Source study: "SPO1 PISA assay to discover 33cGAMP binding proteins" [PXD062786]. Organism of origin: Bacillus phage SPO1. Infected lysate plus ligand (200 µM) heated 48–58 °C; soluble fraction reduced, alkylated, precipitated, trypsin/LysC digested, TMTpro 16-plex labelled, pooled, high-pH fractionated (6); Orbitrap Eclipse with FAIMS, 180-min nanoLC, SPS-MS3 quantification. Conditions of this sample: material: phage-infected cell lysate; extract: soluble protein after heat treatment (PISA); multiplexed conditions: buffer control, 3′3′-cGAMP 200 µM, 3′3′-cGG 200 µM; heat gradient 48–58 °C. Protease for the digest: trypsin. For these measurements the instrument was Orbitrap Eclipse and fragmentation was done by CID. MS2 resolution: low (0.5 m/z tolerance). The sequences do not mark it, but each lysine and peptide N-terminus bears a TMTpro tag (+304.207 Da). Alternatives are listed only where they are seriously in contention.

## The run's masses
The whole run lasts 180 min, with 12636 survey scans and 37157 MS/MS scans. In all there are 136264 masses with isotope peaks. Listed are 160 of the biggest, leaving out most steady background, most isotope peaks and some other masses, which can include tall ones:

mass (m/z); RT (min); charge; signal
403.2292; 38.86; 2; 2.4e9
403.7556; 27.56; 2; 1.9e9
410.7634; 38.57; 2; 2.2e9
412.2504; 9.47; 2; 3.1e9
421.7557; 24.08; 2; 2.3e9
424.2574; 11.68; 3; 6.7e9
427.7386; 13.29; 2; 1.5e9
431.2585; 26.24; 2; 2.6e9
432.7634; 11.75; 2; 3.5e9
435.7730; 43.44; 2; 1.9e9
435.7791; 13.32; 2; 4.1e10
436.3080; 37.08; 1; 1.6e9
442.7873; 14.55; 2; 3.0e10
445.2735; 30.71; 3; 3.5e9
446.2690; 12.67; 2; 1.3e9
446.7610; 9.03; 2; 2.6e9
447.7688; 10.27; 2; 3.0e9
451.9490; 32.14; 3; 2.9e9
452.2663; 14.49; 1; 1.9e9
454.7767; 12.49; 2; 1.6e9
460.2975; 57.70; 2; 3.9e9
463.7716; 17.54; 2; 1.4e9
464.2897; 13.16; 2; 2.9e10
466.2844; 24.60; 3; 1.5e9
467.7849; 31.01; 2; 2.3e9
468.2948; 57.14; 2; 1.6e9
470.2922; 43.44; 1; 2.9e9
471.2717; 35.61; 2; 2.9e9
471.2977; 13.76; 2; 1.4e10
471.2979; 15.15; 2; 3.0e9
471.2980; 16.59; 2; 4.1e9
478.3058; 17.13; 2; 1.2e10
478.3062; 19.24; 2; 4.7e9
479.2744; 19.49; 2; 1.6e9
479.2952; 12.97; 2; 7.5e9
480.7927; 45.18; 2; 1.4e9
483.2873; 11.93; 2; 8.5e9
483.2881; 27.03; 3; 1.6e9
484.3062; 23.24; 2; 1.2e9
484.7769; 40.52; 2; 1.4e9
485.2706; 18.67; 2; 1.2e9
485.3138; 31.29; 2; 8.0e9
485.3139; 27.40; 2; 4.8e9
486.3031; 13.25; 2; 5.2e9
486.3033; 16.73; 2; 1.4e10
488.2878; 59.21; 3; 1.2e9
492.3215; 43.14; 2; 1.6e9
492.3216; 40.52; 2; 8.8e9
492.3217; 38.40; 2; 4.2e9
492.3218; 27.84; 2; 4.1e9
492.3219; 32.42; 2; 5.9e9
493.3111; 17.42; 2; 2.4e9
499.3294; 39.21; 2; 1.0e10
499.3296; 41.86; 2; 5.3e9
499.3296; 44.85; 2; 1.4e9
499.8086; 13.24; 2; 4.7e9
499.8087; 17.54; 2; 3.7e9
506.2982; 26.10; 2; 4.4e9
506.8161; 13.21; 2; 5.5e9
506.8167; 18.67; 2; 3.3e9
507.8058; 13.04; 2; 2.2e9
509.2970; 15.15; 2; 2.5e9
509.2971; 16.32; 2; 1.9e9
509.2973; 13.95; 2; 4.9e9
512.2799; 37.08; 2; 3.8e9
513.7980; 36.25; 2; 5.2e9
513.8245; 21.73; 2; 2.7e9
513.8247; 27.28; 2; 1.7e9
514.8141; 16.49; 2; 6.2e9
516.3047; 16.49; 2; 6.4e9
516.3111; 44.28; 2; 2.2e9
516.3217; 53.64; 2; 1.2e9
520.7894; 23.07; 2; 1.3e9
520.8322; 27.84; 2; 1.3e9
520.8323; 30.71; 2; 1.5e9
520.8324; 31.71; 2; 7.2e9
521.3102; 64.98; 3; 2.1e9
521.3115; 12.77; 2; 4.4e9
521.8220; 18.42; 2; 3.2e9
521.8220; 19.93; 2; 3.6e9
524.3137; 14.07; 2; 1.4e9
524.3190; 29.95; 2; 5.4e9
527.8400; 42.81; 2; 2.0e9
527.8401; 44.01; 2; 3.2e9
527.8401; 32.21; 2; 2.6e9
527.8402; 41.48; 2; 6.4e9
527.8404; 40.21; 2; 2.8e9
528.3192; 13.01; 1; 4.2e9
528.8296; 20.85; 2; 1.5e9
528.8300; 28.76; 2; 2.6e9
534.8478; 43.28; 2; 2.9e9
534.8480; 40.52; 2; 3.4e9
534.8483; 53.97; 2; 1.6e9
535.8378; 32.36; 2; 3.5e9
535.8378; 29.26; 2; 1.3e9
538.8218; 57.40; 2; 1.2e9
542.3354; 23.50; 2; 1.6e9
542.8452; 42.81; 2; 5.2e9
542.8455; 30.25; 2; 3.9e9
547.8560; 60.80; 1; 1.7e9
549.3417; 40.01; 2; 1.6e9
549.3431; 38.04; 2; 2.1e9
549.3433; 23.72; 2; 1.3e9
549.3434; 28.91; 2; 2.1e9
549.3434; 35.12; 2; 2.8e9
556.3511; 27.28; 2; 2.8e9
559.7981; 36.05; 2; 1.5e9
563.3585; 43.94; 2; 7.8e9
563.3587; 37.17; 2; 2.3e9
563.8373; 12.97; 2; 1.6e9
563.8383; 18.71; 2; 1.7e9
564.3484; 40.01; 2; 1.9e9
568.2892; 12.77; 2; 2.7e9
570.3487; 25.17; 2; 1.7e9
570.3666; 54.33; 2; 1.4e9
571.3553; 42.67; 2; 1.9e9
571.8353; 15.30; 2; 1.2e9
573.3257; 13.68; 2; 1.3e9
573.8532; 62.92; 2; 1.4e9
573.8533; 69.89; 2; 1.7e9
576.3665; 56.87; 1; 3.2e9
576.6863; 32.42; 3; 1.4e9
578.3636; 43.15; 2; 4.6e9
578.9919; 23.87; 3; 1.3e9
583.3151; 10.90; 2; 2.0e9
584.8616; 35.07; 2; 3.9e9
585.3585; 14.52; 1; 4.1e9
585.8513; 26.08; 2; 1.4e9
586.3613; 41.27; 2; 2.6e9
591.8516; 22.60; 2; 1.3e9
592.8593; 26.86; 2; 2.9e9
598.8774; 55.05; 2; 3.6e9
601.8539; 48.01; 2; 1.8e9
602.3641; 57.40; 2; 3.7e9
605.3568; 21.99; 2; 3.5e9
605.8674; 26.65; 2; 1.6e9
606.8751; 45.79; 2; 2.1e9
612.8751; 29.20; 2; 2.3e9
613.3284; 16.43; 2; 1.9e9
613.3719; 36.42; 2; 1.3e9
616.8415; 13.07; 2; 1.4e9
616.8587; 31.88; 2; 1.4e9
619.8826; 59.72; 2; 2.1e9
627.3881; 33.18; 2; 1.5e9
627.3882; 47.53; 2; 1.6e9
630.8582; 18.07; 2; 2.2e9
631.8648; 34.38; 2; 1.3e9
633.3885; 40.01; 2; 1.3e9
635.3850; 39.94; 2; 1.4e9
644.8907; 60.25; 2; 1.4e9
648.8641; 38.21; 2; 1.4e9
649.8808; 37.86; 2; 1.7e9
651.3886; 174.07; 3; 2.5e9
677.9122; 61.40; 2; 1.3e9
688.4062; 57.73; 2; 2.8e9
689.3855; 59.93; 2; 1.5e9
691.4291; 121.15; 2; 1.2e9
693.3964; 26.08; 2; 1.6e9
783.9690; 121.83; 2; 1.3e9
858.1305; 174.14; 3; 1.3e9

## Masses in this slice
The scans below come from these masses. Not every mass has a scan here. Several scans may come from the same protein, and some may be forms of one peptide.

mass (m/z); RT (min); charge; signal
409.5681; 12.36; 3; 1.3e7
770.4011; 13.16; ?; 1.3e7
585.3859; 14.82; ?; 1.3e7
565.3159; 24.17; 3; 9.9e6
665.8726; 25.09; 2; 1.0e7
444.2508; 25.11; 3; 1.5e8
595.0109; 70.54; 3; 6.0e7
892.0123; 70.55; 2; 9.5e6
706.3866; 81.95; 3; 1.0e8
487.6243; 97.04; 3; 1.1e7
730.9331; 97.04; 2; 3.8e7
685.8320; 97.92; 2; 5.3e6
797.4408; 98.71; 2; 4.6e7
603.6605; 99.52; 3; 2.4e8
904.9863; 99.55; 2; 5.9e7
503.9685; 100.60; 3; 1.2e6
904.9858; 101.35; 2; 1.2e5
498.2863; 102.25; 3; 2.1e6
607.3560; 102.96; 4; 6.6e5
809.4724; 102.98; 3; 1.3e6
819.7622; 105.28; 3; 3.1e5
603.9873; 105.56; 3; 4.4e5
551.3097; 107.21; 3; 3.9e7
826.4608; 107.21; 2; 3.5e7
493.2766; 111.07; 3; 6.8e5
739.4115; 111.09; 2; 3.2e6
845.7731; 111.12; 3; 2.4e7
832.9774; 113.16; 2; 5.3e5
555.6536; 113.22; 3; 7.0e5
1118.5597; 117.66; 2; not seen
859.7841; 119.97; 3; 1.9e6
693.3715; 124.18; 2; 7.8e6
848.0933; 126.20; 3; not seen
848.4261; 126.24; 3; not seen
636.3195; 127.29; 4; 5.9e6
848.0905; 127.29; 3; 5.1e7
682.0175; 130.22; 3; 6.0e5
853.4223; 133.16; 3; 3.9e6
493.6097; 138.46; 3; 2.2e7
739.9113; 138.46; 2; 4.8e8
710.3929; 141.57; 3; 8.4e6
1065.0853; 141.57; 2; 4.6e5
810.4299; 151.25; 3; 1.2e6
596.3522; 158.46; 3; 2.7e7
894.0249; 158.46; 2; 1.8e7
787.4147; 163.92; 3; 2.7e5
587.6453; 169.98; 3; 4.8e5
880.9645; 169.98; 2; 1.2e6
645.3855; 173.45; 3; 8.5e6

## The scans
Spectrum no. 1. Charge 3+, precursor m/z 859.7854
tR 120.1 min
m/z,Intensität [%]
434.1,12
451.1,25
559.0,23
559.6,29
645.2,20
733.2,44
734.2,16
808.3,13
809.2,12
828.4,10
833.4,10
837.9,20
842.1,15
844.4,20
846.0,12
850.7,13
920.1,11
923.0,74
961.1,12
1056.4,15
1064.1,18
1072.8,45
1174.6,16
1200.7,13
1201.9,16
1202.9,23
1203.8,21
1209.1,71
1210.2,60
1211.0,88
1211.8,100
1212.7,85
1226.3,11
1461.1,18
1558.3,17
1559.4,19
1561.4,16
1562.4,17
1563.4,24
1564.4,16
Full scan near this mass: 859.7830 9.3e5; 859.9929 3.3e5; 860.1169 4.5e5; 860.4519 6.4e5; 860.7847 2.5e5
Plausible peptides: {"EGFTSFVSEGDRVEPGQK": "probable, 90%"}
Assignments: 923.0 = b14(2+); 1072.8 = y17(2+); 733.2 = y4; 559.6 = y7(2+); 451.1 = y1; 645.2 = b9(2+) or y9(2+); 844.4 = y5-18; 734.2 = y4 isotope; 434.1 = b1; 920.1 = y14(2+)

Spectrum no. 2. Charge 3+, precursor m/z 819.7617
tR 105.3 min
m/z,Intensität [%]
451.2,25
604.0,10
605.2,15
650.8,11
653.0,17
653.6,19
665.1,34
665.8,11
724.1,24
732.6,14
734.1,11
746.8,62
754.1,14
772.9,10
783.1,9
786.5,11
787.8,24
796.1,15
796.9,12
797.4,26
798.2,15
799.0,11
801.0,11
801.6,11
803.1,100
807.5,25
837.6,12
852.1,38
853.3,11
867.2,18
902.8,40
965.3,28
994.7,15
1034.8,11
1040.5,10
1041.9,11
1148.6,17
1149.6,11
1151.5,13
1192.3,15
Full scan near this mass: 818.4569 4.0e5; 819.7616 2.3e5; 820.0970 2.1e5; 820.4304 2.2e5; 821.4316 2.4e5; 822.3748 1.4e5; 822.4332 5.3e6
Plausible peptides: {"TEENGELDHYIGAATTK": "probable, 90%"}
Assignments: 803.1 = b11(2+); 746.8 = b10(2+); 902.8 = b14(2+); 852.1 = y6; 665.1 = b9(2+); 965.3 = y7; 451.2 = y1; 724.1 = y4; 867.2 = b13(2+); 653.0 = y3; 994.7 = b16-18(2+); 1192.3 = b8; 853.3 = y6 isotope

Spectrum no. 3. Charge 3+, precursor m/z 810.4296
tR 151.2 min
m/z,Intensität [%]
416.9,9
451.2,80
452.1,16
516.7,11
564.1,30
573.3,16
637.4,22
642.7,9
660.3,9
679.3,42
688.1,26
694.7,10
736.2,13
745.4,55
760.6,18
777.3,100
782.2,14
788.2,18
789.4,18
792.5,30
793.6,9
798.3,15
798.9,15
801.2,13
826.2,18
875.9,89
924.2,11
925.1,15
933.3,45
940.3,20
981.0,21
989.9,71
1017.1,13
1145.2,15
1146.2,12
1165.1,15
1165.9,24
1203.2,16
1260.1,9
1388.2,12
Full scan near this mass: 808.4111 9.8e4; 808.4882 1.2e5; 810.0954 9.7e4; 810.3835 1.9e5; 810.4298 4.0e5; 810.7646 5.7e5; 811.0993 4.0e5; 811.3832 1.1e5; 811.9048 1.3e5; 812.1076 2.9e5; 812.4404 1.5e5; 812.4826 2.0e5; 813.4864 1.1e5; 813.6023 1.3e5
Plausible peptides: {"NQLQDELDQTNFDLK": "confident, 99%"}
Assignments: 875.9 = b12(2+); 451.2 = y1; 989.9 = b14(2+); 745.4 = b10(2+); 933.3 = b13(2+); 679.3 = y3; 564.1 = y2; 981.0 = b14-18(2+); 940.3 = y5; 826.2 = y4; 788.2 = b4; 573.3 = b7(2+); 452.1 = y1 isotope; 1145.2 = b7; 736.2 = b10-18(2+); 1146.2 = b7 isotope; 516.7 = b6(2+); 924.2 = b13-18(2+); 694.7 = b9(2+); 660.3 = b3; 642.7 = y8(2+)

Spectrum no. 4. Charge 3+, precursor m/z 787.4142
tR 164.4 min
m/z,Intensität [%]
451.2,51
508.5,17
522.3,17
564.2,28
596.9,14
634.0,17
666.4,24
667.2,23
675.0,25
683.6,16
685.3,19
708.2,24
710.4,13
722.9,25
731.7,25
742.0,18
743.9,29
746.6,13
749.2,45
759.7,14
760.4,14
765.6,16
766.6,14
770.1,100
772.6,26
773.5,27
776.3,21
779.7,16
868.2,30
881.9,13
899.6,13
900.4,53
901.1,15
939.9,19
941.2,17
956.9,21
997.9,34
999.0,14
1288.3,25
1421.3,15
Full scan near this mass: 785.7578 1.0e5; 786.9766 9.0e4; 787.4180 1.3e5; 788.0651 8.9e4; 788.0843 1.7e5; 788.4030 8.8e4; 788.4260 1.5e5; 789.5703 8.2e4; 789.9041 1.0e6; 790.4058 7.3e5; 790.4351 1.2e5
Plausible peptides: unknown

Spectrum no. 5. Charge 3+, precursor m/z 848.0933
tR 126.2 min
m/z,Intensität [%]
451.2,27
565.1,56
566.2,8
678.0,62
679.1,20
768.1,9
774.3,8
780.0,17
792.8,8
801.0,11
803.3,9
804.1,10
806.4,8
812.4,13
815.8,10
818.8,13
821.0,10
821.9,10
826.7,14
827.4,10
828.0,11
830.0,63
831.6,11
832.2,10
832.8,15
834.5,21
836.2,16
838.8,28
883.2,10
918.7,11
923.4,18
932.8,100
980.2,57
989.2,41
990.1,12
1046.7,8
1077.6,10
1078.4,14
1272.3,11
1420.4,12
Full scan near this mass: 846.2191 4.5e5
Plausible peptides: {"EGNDLFYEM(ox)SDSGVINK": "probable, 90%"}
Assignments: 932.8 = b14(2+); 678.0 = y3; 980.2 = b6; 565.1 = y2; 989.2 = b15(2+); 451.2 = y1; 834.5 = y5; 679.1 = y3 isotope; 1272.3 = b8; 883.2 = b13(2+); 566.2 = y2 isotope

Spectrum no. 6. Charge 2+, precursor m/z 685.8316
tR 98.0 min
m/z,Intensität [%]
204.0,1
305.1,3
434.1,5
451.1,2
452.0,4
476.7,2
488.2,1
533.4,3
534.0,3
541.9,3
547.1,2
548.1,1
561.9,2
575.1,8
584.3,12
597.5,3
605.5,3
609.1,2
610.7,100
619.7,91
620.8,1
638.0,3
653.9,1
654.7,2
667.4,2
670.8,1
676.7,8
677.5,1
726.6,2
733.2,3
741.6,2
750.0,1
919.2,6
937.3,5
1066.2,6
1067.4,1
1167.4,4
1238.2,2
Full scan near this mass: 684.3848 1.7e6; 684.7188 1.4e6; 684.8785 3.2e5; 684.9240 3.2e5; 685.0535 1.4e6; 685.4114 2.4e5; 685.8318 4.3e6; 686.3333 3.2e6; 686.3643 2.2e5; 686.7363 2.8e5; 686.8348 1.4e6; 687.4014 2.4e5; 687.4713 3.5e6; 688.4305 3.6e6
Plausible peptides: {"ELGEWM(ox)TAN": "probable, 90%"}
Assignments: 584.3 = b7(2+); 676.7 = p-18(2+); 1066.2 = b6; 937.3 = y8; 434.1 = b1; 452.0 = y4; 1167.4 = b7; 638.0 = y5; 733.2 = b4; 305.1 = y3; 547.1 = b2; 1238.2 = b8; 1067.4 = b6 isotope

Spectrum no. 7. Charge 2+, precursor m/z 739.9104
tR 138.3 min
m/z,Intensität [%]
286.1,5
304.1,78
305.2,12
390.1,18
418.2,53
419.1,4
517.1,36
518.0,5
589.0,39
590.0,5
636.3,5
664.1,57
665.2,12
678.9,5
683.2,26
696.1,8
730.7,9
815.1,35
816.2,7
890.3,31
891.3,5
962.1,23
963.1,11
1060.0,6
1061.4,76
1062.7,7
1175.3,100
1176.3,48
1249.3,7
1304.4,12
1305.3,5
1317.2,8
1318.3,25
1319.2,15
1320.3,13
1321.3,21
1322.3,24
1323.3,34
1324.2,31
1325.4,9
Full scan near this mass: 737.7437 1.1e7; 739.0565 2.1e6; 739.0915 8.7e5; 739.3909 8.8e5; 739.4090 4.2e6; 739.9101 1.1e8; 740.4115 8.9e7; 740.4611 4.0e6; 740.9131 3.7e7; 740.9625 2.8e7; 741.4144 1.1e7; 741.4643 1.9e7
Plausible peptides: {"IVFPEGLDER": "confident, 99%"}
Assignments: 1175.3 = b8; 304.1 = y2; 1061.4 = y9; 664.1 = b3; 418.2 = b1; 1176.3 = b8 isotope; 589.0 = y5; 517.1 = b2; 815.1 = y7; 890.3 = b5; 962.1 = y8; 390.1 = a1; 1304.4 = b9; 665.2 = b3 isotope; 963.1 = y8 isotope; 730.7 = p-18(2+); 816.2 = y7 isotope; 636.3 = a3; 518.0 = b2 isotope; 1305.3 = b9 isotope; 590.0 = y5 isotope; 891.3 = b5 isotope; 419.1 = b1 isotope

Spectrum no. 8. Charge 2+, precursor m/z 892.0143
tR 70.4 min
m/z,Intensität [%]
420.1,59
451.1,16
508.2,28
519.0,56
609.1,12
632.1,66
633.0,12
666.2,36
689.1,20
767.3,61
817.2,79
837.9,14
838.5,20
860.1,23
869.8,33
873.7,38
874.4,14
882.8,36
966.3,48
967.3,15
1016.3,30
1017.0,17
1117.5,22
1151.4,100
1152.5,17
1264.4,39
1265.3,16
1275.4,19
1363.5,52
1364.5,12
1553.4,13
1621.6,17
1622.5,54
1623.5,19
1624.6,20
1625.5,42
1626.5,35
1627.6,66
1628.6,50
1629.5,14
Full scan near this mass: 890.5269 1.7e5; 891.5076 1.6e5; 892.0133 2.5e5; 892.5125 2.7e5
Plausible peptides: {"DVIGQAQTGTGK": "confident, 99%"}
Assignments: 1151.4 = y9; 817.2 = b5; 632.1 = b3; 767.3 = y5; 420.1 = b1; 519.0 = b2; 1363.5 = y11; 966.3 = y7; 1264.4 = y10; 882.8 = p-18(2+); 666.2 = y4; 1016.3 = b7; 508.2 = y2; 1117.5 = b8; 689.1 = b4; 1275.4 = b10; 1152.5 = y9 isotope; 1265.3 = y10 isotope; 451.1 = y1; 967.3 = y7 isotope; 609.1 = y3; 1364.5 = y11 isotope; 633.0 = b3 isotope

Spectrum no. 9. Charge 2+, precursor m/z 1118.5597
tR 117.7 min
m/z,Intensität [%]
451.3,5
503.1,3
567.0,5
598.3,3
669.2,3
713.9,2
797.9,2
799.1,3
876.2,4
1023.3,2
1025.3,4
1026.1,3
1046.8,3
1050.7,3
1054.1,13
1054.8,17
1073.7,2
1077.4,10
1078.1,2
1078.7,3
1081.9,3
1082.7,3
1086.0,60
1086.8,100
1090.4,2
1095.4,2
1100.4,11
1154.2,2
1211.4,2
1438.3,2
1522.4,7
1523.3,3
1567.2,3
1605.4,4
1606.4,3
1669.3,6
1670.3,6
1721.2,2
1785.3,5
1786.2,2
Plausible peptides: {"M(ox)DM(ox)PEAAENLEAFK": "probable, 90%"}
Assignments: 451.3 = y1; 567.0 = b2; 1025.3 = y6; 598.3 = y2; 669.2 = y3; 1211.4 = b8

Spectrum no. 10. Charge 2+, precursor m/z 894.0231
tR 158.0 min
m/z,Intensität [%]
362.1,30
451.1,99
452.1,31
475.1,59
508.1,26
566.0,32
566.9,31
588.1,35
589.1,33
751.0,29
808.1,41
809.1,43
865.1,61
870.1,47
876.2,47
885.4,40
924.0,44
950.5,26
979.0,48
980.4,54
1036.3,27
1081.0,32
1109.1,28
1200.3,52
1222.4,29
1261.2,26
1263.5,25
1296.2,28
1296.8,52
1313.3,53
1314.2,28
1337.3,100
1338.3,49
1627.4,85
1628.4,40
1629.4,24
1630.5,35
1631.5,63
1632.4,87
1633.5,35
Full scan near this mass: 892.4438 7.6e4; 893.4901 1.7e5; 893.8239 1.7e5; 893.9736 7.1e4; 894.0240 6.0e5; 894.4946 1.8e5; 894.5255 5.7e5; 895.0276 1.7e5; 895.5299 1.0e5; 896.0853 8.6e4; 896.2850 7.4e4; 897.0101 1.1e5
Plausible peptides: {"GIIYIDEIDK": "confident, 98%"}
Assignments: 451.1 = y1; 475.1 = b2; 808.1 = y4; 588.1 = b3; 566.0 = y2; 452.1 = y1 isotope; 362.1 = b1; 751.0 = b4; 1036.3 = y6

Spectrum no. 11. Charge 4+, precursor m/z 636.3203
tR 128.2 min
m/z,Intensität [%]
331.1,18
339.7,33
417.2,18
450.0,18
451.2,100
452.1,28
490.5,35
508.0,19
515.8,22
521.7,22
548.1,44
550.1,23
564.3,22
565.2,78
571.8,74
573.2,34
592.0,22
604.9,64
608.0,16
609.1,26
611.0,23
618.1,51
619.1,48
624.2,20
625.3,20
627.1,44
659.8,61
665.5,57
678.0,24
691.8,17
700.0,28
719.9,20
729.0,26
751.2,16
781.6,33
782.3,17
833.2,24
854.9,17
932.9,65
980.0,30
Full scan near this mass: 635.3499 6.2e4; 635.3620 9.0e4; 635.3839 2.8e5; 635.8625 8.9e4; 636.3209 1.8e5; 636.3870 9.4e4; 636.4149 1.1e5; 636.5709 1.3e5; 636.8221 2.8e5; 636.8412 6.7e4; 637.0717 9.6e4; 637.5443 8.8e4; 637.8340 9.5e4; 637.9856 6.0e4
Same neutral mass as scan 5, at another charge, but 2 min later. Recurring here: that scan's b14(2+), y1, y2 and y3.
Plausible peptides: {"EGNDLFYEM(ox)SDSGVINK": "confident, 99%"}
Assignments: 451.2 = y1; 565.2 = y2; 932.9 = b14(2+); 604.9 = b3; 339.7 = y3(2+); 781.6 = y11(2+); 980.0 = b6 or b15-18(2+); 700.0 = y10(2+); 452.1 = y1 isotope; 833.2 = b5; 678.0 = y3; 719.9 = b4

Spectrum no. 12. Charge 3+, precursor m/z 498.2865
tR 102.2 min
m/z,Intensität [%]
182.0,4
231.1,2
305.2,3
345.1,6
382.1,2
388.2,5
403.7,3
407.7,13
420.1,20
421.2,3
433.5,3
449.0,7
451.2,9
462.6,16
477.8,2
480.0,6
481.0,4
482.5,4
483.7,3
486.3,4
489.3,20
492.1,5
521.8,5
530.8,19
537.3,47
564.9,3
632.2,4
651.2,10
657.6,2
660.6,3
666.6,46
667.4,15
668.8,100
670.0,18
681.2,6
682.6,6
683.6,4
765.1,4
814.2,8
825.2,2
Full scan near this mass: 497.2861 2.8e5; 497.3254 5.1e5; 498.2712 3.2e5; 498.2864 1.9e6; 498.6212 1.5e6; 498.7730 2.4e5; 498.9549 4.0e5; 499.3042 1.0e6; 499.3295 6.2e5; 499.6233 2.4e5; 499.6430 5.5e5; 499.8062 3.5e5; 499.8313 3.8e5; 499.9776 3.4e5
Plausible peptides: unknown

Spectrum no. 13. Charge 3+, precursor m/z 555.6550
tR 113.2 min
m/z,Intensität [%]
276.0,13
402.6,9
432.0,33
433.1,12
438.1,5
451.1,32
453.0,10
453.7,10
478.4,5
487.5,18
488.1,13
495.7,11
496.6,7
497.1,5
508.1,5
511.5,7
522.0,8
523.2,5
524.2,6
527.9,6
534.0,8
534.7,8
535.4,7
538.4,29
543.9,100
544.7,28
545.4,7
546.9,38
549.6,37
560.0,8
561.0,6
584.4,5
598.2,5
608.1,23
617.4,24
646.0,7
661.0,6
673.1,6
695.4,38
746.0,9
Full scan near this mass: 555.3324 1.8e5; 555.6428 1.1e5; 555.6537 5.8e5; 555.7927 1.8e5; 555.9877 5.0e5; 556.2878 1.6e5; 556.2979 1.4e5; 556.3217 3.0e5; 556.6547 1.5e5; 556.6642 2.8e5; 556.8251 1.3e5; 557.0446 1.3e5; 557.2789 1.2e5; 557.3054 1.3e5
Plausible peptides: {"LVSEATSLQGVTR": "probable, 90%"}
Assignments: 695.4 = b11(2+); 549.6 = p-18(3+); 432.0 = y4; 617.4 = b9(2+); 608.1 = b9-18(2+); 487.5 = b7-18(2+); 276.0 = y2; 433.1 = y4 isotope; 453.0 = b6(2+); 746.0 = b12(2+); 402.6 = b5(2+); 560.0 = y5; 673.1 = y6

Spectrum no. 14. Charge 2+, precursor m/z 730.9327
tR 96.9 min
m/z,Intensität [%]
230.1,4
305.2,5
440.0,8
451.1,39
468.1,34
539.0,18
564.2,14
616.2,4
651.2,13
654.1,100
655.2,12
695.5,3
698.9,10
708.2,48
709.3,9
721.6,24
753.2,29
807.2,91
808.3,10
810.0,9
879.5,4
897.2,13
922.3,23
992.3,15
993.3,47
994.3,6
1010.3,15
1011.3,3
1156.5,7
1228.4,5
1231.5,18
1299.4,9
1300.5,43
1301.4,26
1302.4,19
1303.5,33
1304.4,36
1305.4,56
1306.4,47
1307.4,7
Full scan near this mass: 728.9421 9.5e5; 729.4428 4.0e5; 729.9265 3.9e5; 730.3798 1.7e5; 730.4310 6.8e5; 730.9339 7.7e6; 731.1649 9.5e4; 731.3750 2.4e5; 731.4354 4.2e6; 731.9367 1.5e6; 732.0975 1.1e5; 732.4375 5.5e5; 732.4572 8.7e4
Plausible peptides: {"YADVGSLK": "confident, 99%"}
Assignments: 654.1 = b3; 807.2 = y5; 708.2 = y4; 993.3 = y7; 451.1 = y1; 468.1 = b1; 753.2 = b4; 721.6 = p-18(2+); 922.3 = y6; 539.0 = b2; 1010.3 = b7; 992.3 = b7-18; 564.2 = y2; 897.2 = b6; 651.2 = y3; 655.2 = b3 isotope; 808.3 = y5 isotope; 709.3 = y4 isotope; 440.0 = a1; 994.3 = y7 isotope; 1011.3 = b7 isotope

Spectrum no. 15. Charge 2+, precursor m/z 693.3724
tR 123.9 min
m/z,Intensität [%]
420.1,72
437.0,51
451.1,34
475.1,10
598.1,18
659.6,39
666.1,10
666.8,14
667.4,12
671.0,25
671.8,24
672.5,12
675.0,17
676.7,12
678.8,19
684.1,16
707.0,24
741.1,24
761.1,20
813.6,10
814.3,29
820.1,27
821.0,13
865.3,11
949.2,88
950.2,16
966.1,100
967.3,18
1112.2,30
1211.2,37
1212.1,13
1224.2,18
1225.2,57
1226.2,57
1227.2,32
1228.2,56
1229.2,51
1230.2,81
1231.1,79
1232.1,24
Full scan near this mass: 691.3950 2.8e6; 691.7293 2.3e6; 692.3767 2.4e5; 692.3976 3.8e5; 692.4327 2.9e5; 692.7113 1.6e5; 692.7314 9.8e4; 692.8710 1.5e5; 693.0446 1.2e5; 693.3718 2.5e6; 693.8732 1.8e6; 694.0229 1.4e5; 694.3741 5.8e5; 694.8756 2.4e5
Plausible peptides: {"DTWIEYVR": "confident, 99%"}
Assignments: 966.1 = y7; 949.2 = b5; 437.0 = y3; 1211.2 = b7; 1112.2 = b6; 820.1 = b4; 707.0 = b3; 967.3 = y7 isotope; 684.1 = p-18(2+); 950.2 = b5 isotope; 821.0 = b4 isotope; 1212.1 = b7 isotope; 865.3 = y6

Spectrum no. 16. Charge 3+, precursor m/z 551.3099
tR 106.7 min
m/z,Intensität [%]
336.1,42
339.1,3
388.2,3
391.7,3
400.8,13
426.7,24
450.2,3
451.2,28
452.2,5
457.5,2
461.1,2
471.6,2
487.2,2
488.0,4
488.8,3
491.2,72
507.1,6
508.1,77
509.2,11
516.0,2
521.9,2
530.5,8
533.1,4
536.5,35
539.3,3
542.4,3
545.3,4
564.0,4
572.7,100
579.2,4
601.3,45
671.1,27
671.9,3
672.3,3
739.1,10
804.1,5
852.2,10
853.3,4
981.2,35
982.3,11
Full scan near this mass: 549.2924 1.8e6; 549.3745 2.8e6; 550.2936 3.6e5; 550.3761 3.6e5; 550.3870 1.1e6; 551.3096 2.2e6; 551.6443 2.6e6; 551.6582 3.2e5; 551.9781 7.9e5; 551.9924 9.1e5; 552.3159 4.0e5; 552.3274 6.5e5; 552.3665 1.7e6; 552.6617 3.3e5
Plausible peptides: {"VDYGLEYGK": "confident, 99%"}
Assignments: 572.7 = b7(2+); 508.1 = y2; 491.2 = b6(2+); 601.3 = b8(2+); 336.1 = y3(2+); 981.2 = b6; 451.2 = y1; 671.1 = y3; 426.7 = b5(2+); 400.8 = y4(2+); 982.3 = b6 isotope; 509.2 = y2 isotope; 852.2 = b5; 739.1 = b4; 452.2 = y1 isotope; 853.3 = b5 isotope

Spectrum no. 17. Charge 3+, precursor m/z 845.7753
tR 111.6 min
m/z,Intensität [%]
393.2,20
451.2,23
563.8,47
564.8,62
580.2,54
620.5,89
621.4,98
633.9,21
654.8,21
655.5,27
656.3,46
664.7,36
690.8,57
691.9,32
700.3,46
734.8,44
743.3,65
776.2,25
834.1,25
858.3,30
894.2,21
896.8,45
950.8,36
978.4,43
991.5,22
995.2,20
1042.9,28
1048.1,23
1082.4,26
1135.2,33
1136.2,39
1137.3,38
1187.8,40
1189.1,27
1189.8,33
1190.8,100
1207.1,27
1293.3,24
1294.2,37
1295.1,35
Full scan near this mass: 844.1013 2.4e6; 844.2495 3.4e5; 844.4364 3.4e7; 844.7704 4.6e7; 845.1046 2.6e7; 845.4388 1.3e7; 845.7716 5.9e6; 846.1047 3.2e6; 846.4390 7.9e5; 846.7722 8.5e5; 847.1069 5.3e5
Plausible peptides: {"FQPVYEQSGLSHDYEK": "probable, 90%"}
Assignments: 620.5 = y13(3+); 743.3 = y3; 580.2 = y2 or b2; 896.8 = b13(2+); 734.8 = y10(2+); 978.4 = y14(2+) or b14(2+); 858.3 = y4; 1042.9 = b15(2+) or y15(2+); 1082.4 = y6; 776.2 = b4; 451.2 = y1; 995.2 = y5

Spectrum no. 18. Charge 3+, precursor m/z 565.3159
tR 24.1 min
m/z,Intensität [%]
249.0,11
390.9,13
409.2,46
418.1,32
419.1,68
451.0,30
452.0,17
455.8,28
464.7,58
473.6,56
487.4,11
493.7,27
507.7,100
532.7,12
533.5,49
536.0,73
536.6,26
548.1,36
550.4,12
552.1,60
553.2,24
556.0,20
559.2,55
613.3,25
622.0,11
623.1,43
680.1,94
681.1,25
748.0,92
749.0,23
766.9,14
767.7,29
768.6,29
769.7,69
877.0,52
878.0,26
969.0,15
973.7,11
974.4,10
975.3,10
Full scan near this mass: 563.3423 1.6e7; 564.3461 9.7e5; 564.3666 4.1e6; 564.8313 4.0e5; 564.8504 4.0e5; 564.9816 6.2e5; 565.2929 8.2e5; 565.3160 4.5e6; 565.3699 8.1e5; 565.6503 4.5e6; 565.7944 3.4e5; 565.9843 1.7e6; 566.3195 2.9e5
Plausible peptides: {"QVTDEHGATK": "confident, 99%"}
Assignments: 507.7 = b6(2+); 680.1 = y4; 748.0 = b4; 536.0 = b7(2+); 552.1 = y2; 473.6 = y6(2+); 559.2 = p-18(3+); 409.2 = y5(2+); 623.1 = y3; 451.0 = y1; 613.3 = b9-18(2+); 681.1 = y4 isotope; 553.2 = y2 isotope; 749.0 = b4 isotope; 622.0 = b9(2+) or y9-18(2+)

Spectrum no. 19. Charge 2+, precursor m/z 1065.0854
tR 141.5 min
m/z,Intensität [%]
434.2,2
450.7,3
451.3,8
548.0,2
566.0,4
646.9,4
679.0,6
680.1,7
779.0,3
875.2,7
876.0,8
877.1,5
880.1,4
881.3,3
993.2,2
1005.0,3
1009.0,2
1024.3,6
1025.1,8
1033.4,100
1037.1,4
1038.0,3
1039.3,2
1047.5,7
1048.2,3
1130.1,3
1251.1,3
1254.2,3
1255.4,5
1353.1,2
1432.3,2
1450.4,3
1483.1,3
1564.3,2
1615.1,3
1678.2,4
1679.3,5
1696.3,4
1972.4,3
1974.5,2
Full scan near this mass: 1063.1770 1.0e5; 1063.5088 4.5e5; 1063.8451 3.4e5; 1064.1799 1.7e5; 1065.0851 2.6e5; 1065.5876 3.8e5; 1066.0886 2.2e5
Plausible peptides: {"ENVIDEM(ox)VTVLDK": "confident, 99%"}
Assignments: 451.3 = y1

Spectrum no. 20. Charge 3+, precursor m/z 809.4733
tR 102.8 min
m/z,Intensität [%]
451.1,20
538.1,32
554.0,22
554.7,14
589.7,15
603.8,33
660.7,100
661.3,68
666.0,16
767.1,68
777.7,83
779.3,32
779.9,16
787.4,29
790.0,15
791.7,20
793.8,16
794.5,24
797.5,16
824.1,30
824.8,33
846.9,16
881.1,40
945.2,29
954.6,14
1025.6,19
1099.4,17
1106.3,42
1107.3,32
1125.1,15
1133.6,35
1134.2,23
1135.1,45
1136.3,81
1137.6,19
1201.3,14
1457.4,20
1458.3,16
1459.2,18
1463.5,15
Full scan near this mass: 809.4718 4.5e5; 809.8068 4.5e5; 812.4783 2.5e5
Plausible peptides: {"KLEQVNPDDLQSK": "confident, 99%"}
Assignments: 767.1 = b8(2+); 661.3 = b6(2+); 1106.3 = y7; 881.1 = b10(2+); 824.8 = b9(2+); 603.8 = b5(2+); 1107.3 = y7 isotope; 779.3 = y4; 538.1 = y2; 945.2 = b11(2+); 451.1 = y1; 779.9 = y11-18(2+); 554.7 = b4(2+)

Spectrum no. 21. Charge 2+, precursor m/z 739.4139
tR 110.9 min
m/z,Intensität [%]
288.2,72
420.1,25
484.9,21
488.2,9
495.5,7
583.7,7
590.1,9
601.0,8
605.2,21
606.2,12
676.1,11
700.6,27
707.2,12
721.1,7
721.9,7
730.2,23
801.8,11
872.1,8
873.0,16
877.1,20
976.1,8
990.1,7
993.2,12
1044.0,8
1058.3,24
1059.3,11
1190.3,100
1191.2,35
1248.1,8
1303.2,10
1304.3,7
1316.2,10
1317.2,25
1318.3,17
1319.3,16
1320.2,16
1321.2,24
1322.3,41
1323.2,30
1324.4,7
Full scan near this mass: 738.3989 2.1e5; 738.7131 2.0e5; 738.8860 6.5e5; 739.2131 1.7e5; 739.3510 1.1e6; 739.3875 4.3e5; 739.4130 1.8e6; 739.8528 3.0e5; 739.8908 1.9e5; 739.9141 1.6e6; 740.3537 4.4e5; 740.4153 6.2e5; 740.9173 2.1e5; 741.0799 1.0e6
Plausible peptides: {"DGISAEVVDLR": "confident, 99%"}
Assignments: 1190.3 = b9; 288.2 = y2; 1191.2 = b9 isotope; 420.1 = b1; 1058.3 = y10; 484.9 = y4-17; 877.1 = b6; 1059.3 = y10 isotope; 1303.2 = b10; 590.1 = b3; 601.0 = y5; 976.1 = b7; 1304.3 = b10 isotope

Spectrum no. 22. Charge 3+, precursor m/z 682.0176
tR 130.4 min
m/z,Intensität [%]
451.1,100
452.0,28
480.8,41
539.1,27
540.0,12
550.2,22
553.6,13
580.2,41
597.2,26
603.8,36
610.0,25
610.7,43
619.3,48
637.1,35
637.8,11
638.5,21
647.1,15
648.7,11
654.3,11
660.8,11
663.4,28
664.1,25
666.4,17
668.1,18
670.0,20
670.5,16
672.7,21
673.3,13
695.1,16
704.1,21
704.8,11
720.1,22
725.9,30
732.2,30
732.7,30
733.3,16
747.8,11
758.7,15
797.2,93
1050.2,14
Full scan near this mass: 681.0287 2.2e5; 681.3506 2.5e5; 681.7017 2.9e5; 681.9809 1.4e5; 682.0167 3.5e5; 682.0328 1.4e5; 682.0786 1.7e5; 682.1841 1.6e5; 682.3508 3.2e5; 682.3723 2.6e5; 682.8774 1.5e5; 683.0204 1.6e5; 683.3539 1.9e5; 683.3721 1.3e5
Plausible peptides: {"HFPEFDESNWK": "possible, 45%"}
Assignments: 451.1 = y1; 797.2 = b10(2+); 619.3 = y2-18; 603.8 = b7(2+); 637.1 = y2; 452.0 = y1 isotope; 638.5 = b8-18(2+)

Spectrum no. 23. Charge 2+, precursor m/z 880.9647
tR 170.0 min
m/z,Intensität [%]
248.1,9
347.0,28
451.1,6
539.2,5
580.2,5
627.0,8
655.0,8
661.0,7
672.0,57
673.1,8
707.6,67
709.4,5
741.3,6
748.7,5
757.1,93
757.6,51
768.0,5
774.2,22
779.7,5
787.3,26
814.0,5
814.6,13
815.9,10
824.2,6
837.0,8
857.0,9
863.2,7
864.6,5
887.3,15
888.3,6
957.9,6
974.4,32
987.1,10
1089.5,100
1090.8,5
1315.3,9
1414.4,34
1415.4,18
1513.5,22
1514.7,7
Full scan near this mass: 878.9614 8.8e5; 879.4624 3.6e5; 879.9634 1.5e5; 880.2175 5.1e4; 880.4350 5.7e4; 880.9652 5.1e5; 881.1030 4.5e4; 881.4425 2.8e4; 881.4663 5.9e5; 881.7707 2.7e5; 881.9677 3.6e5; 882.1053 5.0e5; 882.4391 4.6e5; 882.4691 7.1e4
Plausible peptides: {"LNELLSDPEVVND": "confident, 99%"}
Assignments: 1089.5 = b7; 757.1 = b4-17; 672.0 = y6; 1414.4 = b10; 974.4 = b6; 347.0 = y3; 787.3 = y7; 1513.5 = b11; 774.2 = b4; 1415.4 = b10 isotope; 887.3 = b5; 987.1 = y9; 857.0 = y8-17; 1315.3 = b9; 248.1 = y2; 673.1 = y6 isotope; 655.0 = y6-17; 661.0 = b3; 888.3 = b5 isotope

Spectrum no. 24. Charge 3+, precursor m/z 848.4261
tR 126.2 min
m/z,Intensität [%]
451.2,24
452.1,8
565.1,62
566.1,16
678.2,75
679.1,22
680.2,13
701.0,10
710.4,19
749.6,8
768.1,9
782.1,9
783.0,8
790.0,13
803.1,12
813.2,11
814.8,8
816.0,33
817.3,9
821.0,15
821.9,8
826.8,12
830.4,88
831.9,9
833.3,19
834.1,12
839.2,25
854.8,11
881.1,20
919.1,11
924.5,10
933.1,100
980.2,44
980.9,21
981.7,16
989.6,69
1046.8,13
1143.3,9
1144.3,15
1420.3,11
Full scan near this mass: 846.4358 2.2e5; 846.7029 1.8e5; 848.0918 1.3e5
Plausible peptides: {"EGNDLFYEM(ox)SDSGVINK isolated at M+1": "probable, 90%"}
Assignments: 933.1 = b14(2+); 678.2 = y3; 989.6 = b15(2+); 565.1 = y2; 980.2 = b6; 451.2 = y1; 679.1 = y3 isotope; 833.3 = b5; 710.4 = b9(2+); 566.1 = y2 isotope; 834.1 = y5; 854.8 = b12(2+); 817.3 = y5-17; 1143.3 = b7; 782.1 = y11(2+); 452.1 = y1 isotope

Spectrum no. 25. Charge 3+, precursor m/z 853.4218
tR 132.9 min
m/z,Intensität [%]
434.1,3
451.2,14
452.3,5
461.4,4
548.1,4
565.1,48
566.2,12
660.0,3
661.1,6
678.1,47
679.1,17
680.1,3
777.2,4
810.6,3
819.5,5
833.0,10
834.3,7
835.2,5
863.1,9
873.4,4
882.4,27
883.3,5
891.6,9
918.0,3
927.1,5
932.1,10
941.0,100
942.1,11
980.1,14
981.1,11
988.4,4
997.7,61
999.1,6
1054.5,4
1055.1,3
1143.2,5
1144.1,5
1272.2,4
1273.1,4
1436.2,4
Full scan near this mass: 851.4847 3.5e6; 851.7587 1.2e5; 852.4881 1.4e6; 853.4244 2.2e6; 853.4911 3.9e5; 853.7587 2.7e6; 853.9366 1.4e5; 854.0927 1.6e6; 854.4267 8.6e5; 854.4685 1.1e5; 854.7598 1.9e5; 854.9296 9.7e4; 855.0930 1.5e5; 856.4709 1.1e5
Relative to scan 5, the neutral mass is about 15.99 Da heavier. Shared peaks include that scan's b6, b8, y1, y2, y3 and y5. Moved by the same mass, divided by the ion's charge: scan 5's b13(2+) to 891.6, b14(2+) to 941.0, b15(2+) to 997.7.
Plausible peptides: {"EGNDLFYEM(diox)SDSGVINK": "probable, 85%"}
Assignments: 941.0 = b14(2+); 997.7 = b15(2+); 565.1 = y2; 678.1 = y3; 882.4 = b13-18(2+); 679.1 = y3 isotope; 451.2 = y1; 980.1 = b6; 566.2 = y2 isotope; 981.1 = b6 isotope; 932.1 = b14-18(2+) or b14-17(2+); 833.0 = b5; 863.1 = y12(2+) or b12(2+); 891.6 = b13(2+); 834.3 = y5; 661.1 = y3-17; 1143.2 = b7; 835.2 = y5 isotope; 452.3 = y1 isotope; 548.1 = y2-17; 1272.2 = b8; 777.2 = y4

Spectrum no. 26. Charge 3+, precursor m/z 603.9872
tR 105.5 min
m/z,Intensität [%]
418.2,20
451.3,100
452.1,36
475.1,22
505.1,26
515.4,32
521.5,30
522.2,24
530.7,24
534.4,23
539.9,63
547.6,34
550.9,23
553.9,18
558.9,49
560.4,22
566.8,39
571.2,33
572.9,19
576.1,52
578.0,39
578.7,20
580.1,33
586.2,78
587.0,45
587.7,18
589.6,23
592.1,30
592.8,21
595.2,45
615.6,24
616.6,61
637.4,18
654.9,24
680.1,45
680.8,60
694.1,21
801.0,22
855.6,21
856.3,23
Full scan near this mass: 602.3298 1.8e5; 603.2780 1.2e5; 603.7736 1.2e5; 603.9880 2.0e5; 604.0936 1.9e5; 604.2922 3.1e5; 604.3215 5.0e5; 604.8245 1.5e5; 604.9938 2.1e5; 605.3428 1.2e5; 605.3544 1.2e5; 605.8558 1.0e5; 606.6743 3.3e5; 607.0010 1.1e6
Plausible peptides: {"YLN(deam)EGFSGGEK": "likely, 65%"}
Assignments: 451.3 = y1; 680.8 = b10(2+); 558.9 = b7(2+); 452.1 = y1 isotope; 580.1 = y2; 515.4 = b6(2+); 615.6 = y9(2+) or b9(2+); 637.4 = y3; 587.7 = b8(2+)

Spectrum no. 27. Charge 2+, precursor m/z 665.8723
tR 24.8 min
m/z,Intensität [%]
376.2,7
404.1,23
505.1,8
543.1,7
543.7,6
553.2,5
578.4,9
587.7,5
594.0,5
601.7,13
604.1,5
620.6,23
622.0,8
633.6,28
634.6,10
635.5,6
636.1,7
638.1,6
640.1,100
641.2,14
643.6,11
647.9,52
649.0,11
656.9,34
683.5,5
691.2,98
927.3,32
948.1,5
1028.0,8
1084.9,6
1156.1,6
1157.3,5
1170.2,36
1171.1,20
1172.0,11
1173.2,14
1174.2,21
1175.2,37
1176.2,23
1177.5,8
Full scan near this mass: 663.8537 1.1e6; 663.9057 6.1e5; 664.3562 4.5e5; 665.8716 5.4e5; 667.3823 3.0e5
Plausible peptides: {"VTADSGIHAR": "confident, 99%"}
Assignments: 640.1 = y6; 691.2 = b4; 656.9 = p-18(2+); 927.3 = y9; 404.1 = b1; 641.2 = y6 isotope; 505.1 = b2; 376.2 = a1; 553.2 = y5

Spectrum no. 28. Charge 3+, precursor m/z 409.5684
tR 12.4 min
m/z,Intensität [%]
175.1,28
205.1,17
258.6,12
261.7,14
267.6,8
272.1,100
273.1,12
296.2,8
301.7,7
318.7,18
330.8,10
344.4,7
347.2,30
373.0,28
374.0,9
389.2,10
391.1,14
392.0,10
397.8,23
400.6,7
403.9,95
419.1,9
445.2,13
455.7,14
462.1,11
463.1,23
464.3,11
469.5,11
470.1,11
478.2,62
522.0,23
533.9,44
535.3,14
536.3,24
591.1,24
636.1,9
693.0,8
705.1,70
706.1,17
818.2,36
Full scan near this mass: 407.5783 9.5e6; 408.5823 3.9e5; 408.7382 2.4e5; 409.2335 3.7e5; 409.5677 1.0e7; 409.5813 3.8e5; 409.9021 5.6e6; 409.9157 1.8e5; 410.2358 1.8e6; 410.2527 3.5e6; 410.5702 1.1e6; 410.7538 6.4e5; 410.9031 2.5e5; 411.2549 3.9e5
Plausible peptides: {"GTAGNIHPR": "confident, 99%"}
Assignments: 272.1 = y2; 705.1 = b5; 478.2 = b7(2+); 533.9 = b3; 818.2 = b6; 347.2 = y6(2+); 175.1 = y1; 591.1 = b4; 522.0 = y4; 463.1 = b2; 318.7 = y5(2+); 205.1 = y3(2+); 706.1 = b5 isotope; 261.7 = y4(2+); 391.1 = y3-18; 636.1 = y5; 296.2 = b4(2+); 693.0 = y6; 400.6 = b6-18(2+)

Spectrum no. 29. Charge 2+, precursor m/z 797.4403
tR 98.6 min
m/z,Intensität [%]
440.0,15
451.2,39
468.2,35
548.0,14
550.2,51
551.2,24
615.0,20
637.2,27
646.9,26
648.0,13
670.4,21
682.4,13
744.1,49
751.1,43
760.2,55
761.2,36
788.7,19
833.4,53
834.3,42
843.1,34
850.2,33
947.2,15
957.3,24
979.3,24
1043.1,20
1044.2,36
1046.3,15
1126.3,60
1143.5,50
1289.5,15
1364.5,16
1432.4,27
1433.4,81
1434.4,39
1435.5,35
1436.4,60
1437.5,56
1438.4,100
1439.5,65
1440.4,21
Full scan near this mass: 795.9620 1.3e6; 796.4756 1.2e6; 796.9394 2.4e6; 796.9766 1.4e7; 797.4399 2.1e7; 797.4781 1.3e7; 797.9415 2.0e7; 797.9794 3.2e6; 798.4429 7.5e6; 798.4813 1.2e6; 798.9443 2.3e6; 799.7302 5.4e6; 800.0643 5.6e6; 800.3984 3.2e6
Plausible peptides: {"YFEVNGEK": "confident, 99%"}
Assignments: 1126.3 = y7; 1143.5 = b7; 744.1 = b3; 751.1 = y4; 451.2 = y1; 468.2 = b1; 843.1 = b4; 850.2 = y5; 637.2 = y3; 957.3 = b5; 979.3 = y6; 615.0 = b2; 440.0 = a1

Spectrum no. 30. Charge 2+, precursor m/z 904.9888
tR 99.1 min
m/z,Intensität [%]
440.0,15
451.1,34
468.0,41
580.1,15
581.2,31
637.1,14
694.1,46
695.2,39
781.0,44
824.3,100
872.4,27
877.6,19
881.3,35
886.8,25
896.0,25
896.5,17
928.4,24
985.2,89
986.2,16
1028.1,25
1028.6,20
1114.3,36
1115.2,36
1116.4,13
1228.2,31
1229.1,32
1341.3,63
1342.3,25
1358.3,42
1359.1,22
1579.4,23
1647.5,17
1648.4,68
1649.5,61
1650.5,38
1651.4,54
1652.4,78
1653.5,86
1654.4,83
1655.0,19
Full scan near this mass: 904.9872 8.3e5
Plausible peptides: {"YLNEGFSGGEK": "confident, 99%"}
Assignments: 824.3 = b4; 985.2 = y7; 1341.3 = y10; 694.1 = y4; 781.0 = y5; 1358.3 = b10; 468.0 = b1; 1114.3 = y8; 881.3 = b5; 451.1 = y1; 581.2 = b2; 1228.2 = y9; 896.0 = p-18(2+); 1028.1 = b6; 1342.3 = y10 isotope; 928.4 = y6; 1359.1 = b10 isotope; 896.5 = p-17(2+); 986.2 = y7 isotope; 440.0 = a1; 580.1 = y2; 637.1 = y3

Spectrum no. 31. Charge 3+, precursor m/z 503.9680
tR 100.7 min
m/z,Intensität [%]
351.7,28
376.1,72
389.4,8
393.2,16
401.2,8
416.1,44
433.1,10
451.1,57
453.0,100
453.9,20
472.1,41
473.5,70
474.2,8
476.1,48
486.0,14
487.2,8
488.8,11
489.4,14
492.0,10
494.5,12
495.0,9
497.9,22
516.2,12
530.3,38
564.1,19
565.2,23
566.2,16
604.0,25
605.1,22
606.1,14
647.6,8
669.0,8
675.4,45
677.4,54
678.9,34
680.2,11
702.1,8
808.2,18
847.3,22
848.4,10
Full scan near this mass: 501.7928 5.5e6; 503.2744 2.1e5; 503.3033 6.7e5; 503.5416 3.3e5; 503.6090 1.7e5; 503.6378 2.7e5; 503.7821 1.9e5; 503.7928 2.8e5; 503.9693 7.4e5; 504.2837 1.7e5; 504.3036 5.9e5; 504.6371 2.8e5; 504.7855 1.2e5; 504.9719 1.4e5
Plausible peptides: {"FLHEDLK": "probable, 95%"}
Assignments: 473.5 = b5(2+) or y5(2+); 451.1 = y1; 416.1 = b4(2+); 530.3 = b6(2+); 351.7 = b3(2+); 565.2 = b2; 497.9 = p-18(3+); 564.1 = y2; 808.2 = y4; 433.1 = y1-18

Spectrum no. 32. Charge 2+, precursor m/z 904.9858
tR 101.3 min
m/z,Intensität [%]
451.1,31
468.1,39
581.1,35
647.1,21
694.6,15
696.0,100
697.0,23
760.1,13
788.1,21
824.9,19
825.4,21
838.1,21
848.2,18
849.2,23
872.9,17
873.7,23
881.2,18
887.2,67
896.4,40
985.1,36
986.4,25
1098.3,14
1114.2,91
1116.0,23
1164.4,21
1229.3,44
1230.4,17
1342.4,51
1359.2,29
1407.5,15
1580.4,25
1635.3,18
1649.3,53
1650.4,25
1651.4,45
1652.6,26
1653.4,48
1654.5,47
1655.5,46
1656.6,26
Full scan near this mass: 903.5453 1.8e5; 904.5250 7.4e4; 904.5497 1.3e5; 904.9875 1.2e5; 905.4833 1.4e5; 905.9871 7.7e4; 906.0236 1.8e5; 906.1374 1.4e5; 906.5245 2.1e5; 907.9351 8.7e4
Same precursor as scan 30, but 2 min later. Shared peaks include that scan's b1, b2, b5, y1, y7 and y8.
Plausible peptides: {"YLNEGFSGGEK": "confident, 99%"}
Assignments: 1114.2 = y8; 1229.3 = b9; 468.1 = b1; 985.1 = y7; 581.1 = b2; 451.1 = y1; 881.2 = b5; 1230.4 = b9 isotope; 1098.3 = b7-17

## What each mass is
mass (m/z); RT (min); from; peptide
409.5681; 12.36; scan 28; GTAGNIHPR
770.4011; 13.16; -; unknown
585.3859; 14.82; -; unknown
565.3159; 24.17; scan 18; QVTDEHGATK
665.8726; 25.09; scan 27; VTADSGIHAR
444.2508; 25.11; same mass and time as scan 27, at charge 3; VTADSGIHAR
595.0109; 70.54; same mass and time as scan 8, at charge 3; DVIGQAQTGTGK
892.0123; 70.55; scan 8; DVIGQAQTGTGK
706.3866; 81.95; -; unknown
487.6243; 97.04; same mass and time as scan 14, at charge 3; YADVGSLK
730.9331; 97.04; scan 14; YADVGSLK
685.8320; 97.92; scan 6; ELGEWM(ox)TAN
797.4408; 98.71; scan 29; YFEVNGEK
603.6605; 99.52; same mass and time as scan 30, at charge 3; YLNEGFSGGEK
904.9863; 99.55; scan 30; YLNEGFSGGEK
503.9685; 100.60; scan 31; FLHEDLK
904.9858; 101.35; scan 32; YLNEGFSGGEK
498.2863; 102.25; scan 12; unknown
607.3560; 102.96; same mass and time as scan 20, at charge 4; KLEQVNPDDLQSK
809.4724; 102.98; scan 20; KLEQVNPDDLQSK
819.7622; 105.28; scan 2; TEENGELDHYIGAATTK
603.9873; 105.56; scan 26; YLN(deam)EGFSGGEK (uncertain)
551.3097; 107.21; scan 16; VDYGLEYGK
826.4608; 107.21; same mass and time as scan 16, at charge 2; VDYGLEYGK
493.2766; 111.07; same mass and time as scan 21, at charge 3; DGISAEVVDLR
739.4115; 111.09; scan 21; DGISAEVVDLR
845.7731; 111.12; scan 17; FQPVYEQSGLSHDYEK
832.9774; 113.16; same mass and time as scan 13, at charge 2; LVSEATSLQGVTR
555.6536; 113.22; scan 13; LVSEATSLQGVTR
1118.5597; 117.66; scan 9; M(ox)DM(ox)PEAAENLEAFK
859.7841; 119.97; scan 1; EGFTSFVSEGDRVEPGQK
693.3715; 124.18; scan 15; DTWIEYVR
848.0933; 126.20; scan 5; EGNDLFYEM(ox)SDSGVINK
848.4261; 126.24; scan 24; EGNDLFYEM(ox)SDSGVINK isolated at M+1
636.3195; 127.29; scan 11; EGNDLFYEM(ox)SDSGVINK
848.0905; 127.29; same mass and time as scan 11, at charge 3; EGNDLFYEM(ox)SDSGVINK
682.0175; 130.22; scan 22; HFPEFDESNWK (only a guess)
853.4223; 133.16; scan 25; EGNDLFYEM(diox)SDSGVINK
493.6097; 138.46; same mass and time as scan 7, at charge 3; IVFPEGLDER
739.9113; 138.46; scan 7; IVFPEGLDER
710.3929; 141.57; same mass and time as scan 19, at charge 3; ENVIDEM(ox)VTVLDK
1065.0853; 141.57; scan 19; ENVIDEM(ox)VTVLDK
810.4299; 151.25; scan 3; NQLQDELDQTNFDLK
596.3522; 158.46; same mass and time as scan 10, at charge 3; GIIYIDEIDK
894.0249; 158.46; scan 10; GIIYIDEIDK
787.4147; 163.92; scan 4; unknown
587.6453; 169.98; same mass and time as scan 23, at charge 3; LNELLSDPEVVND
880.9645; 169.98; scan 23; LNELLSDPEVVND
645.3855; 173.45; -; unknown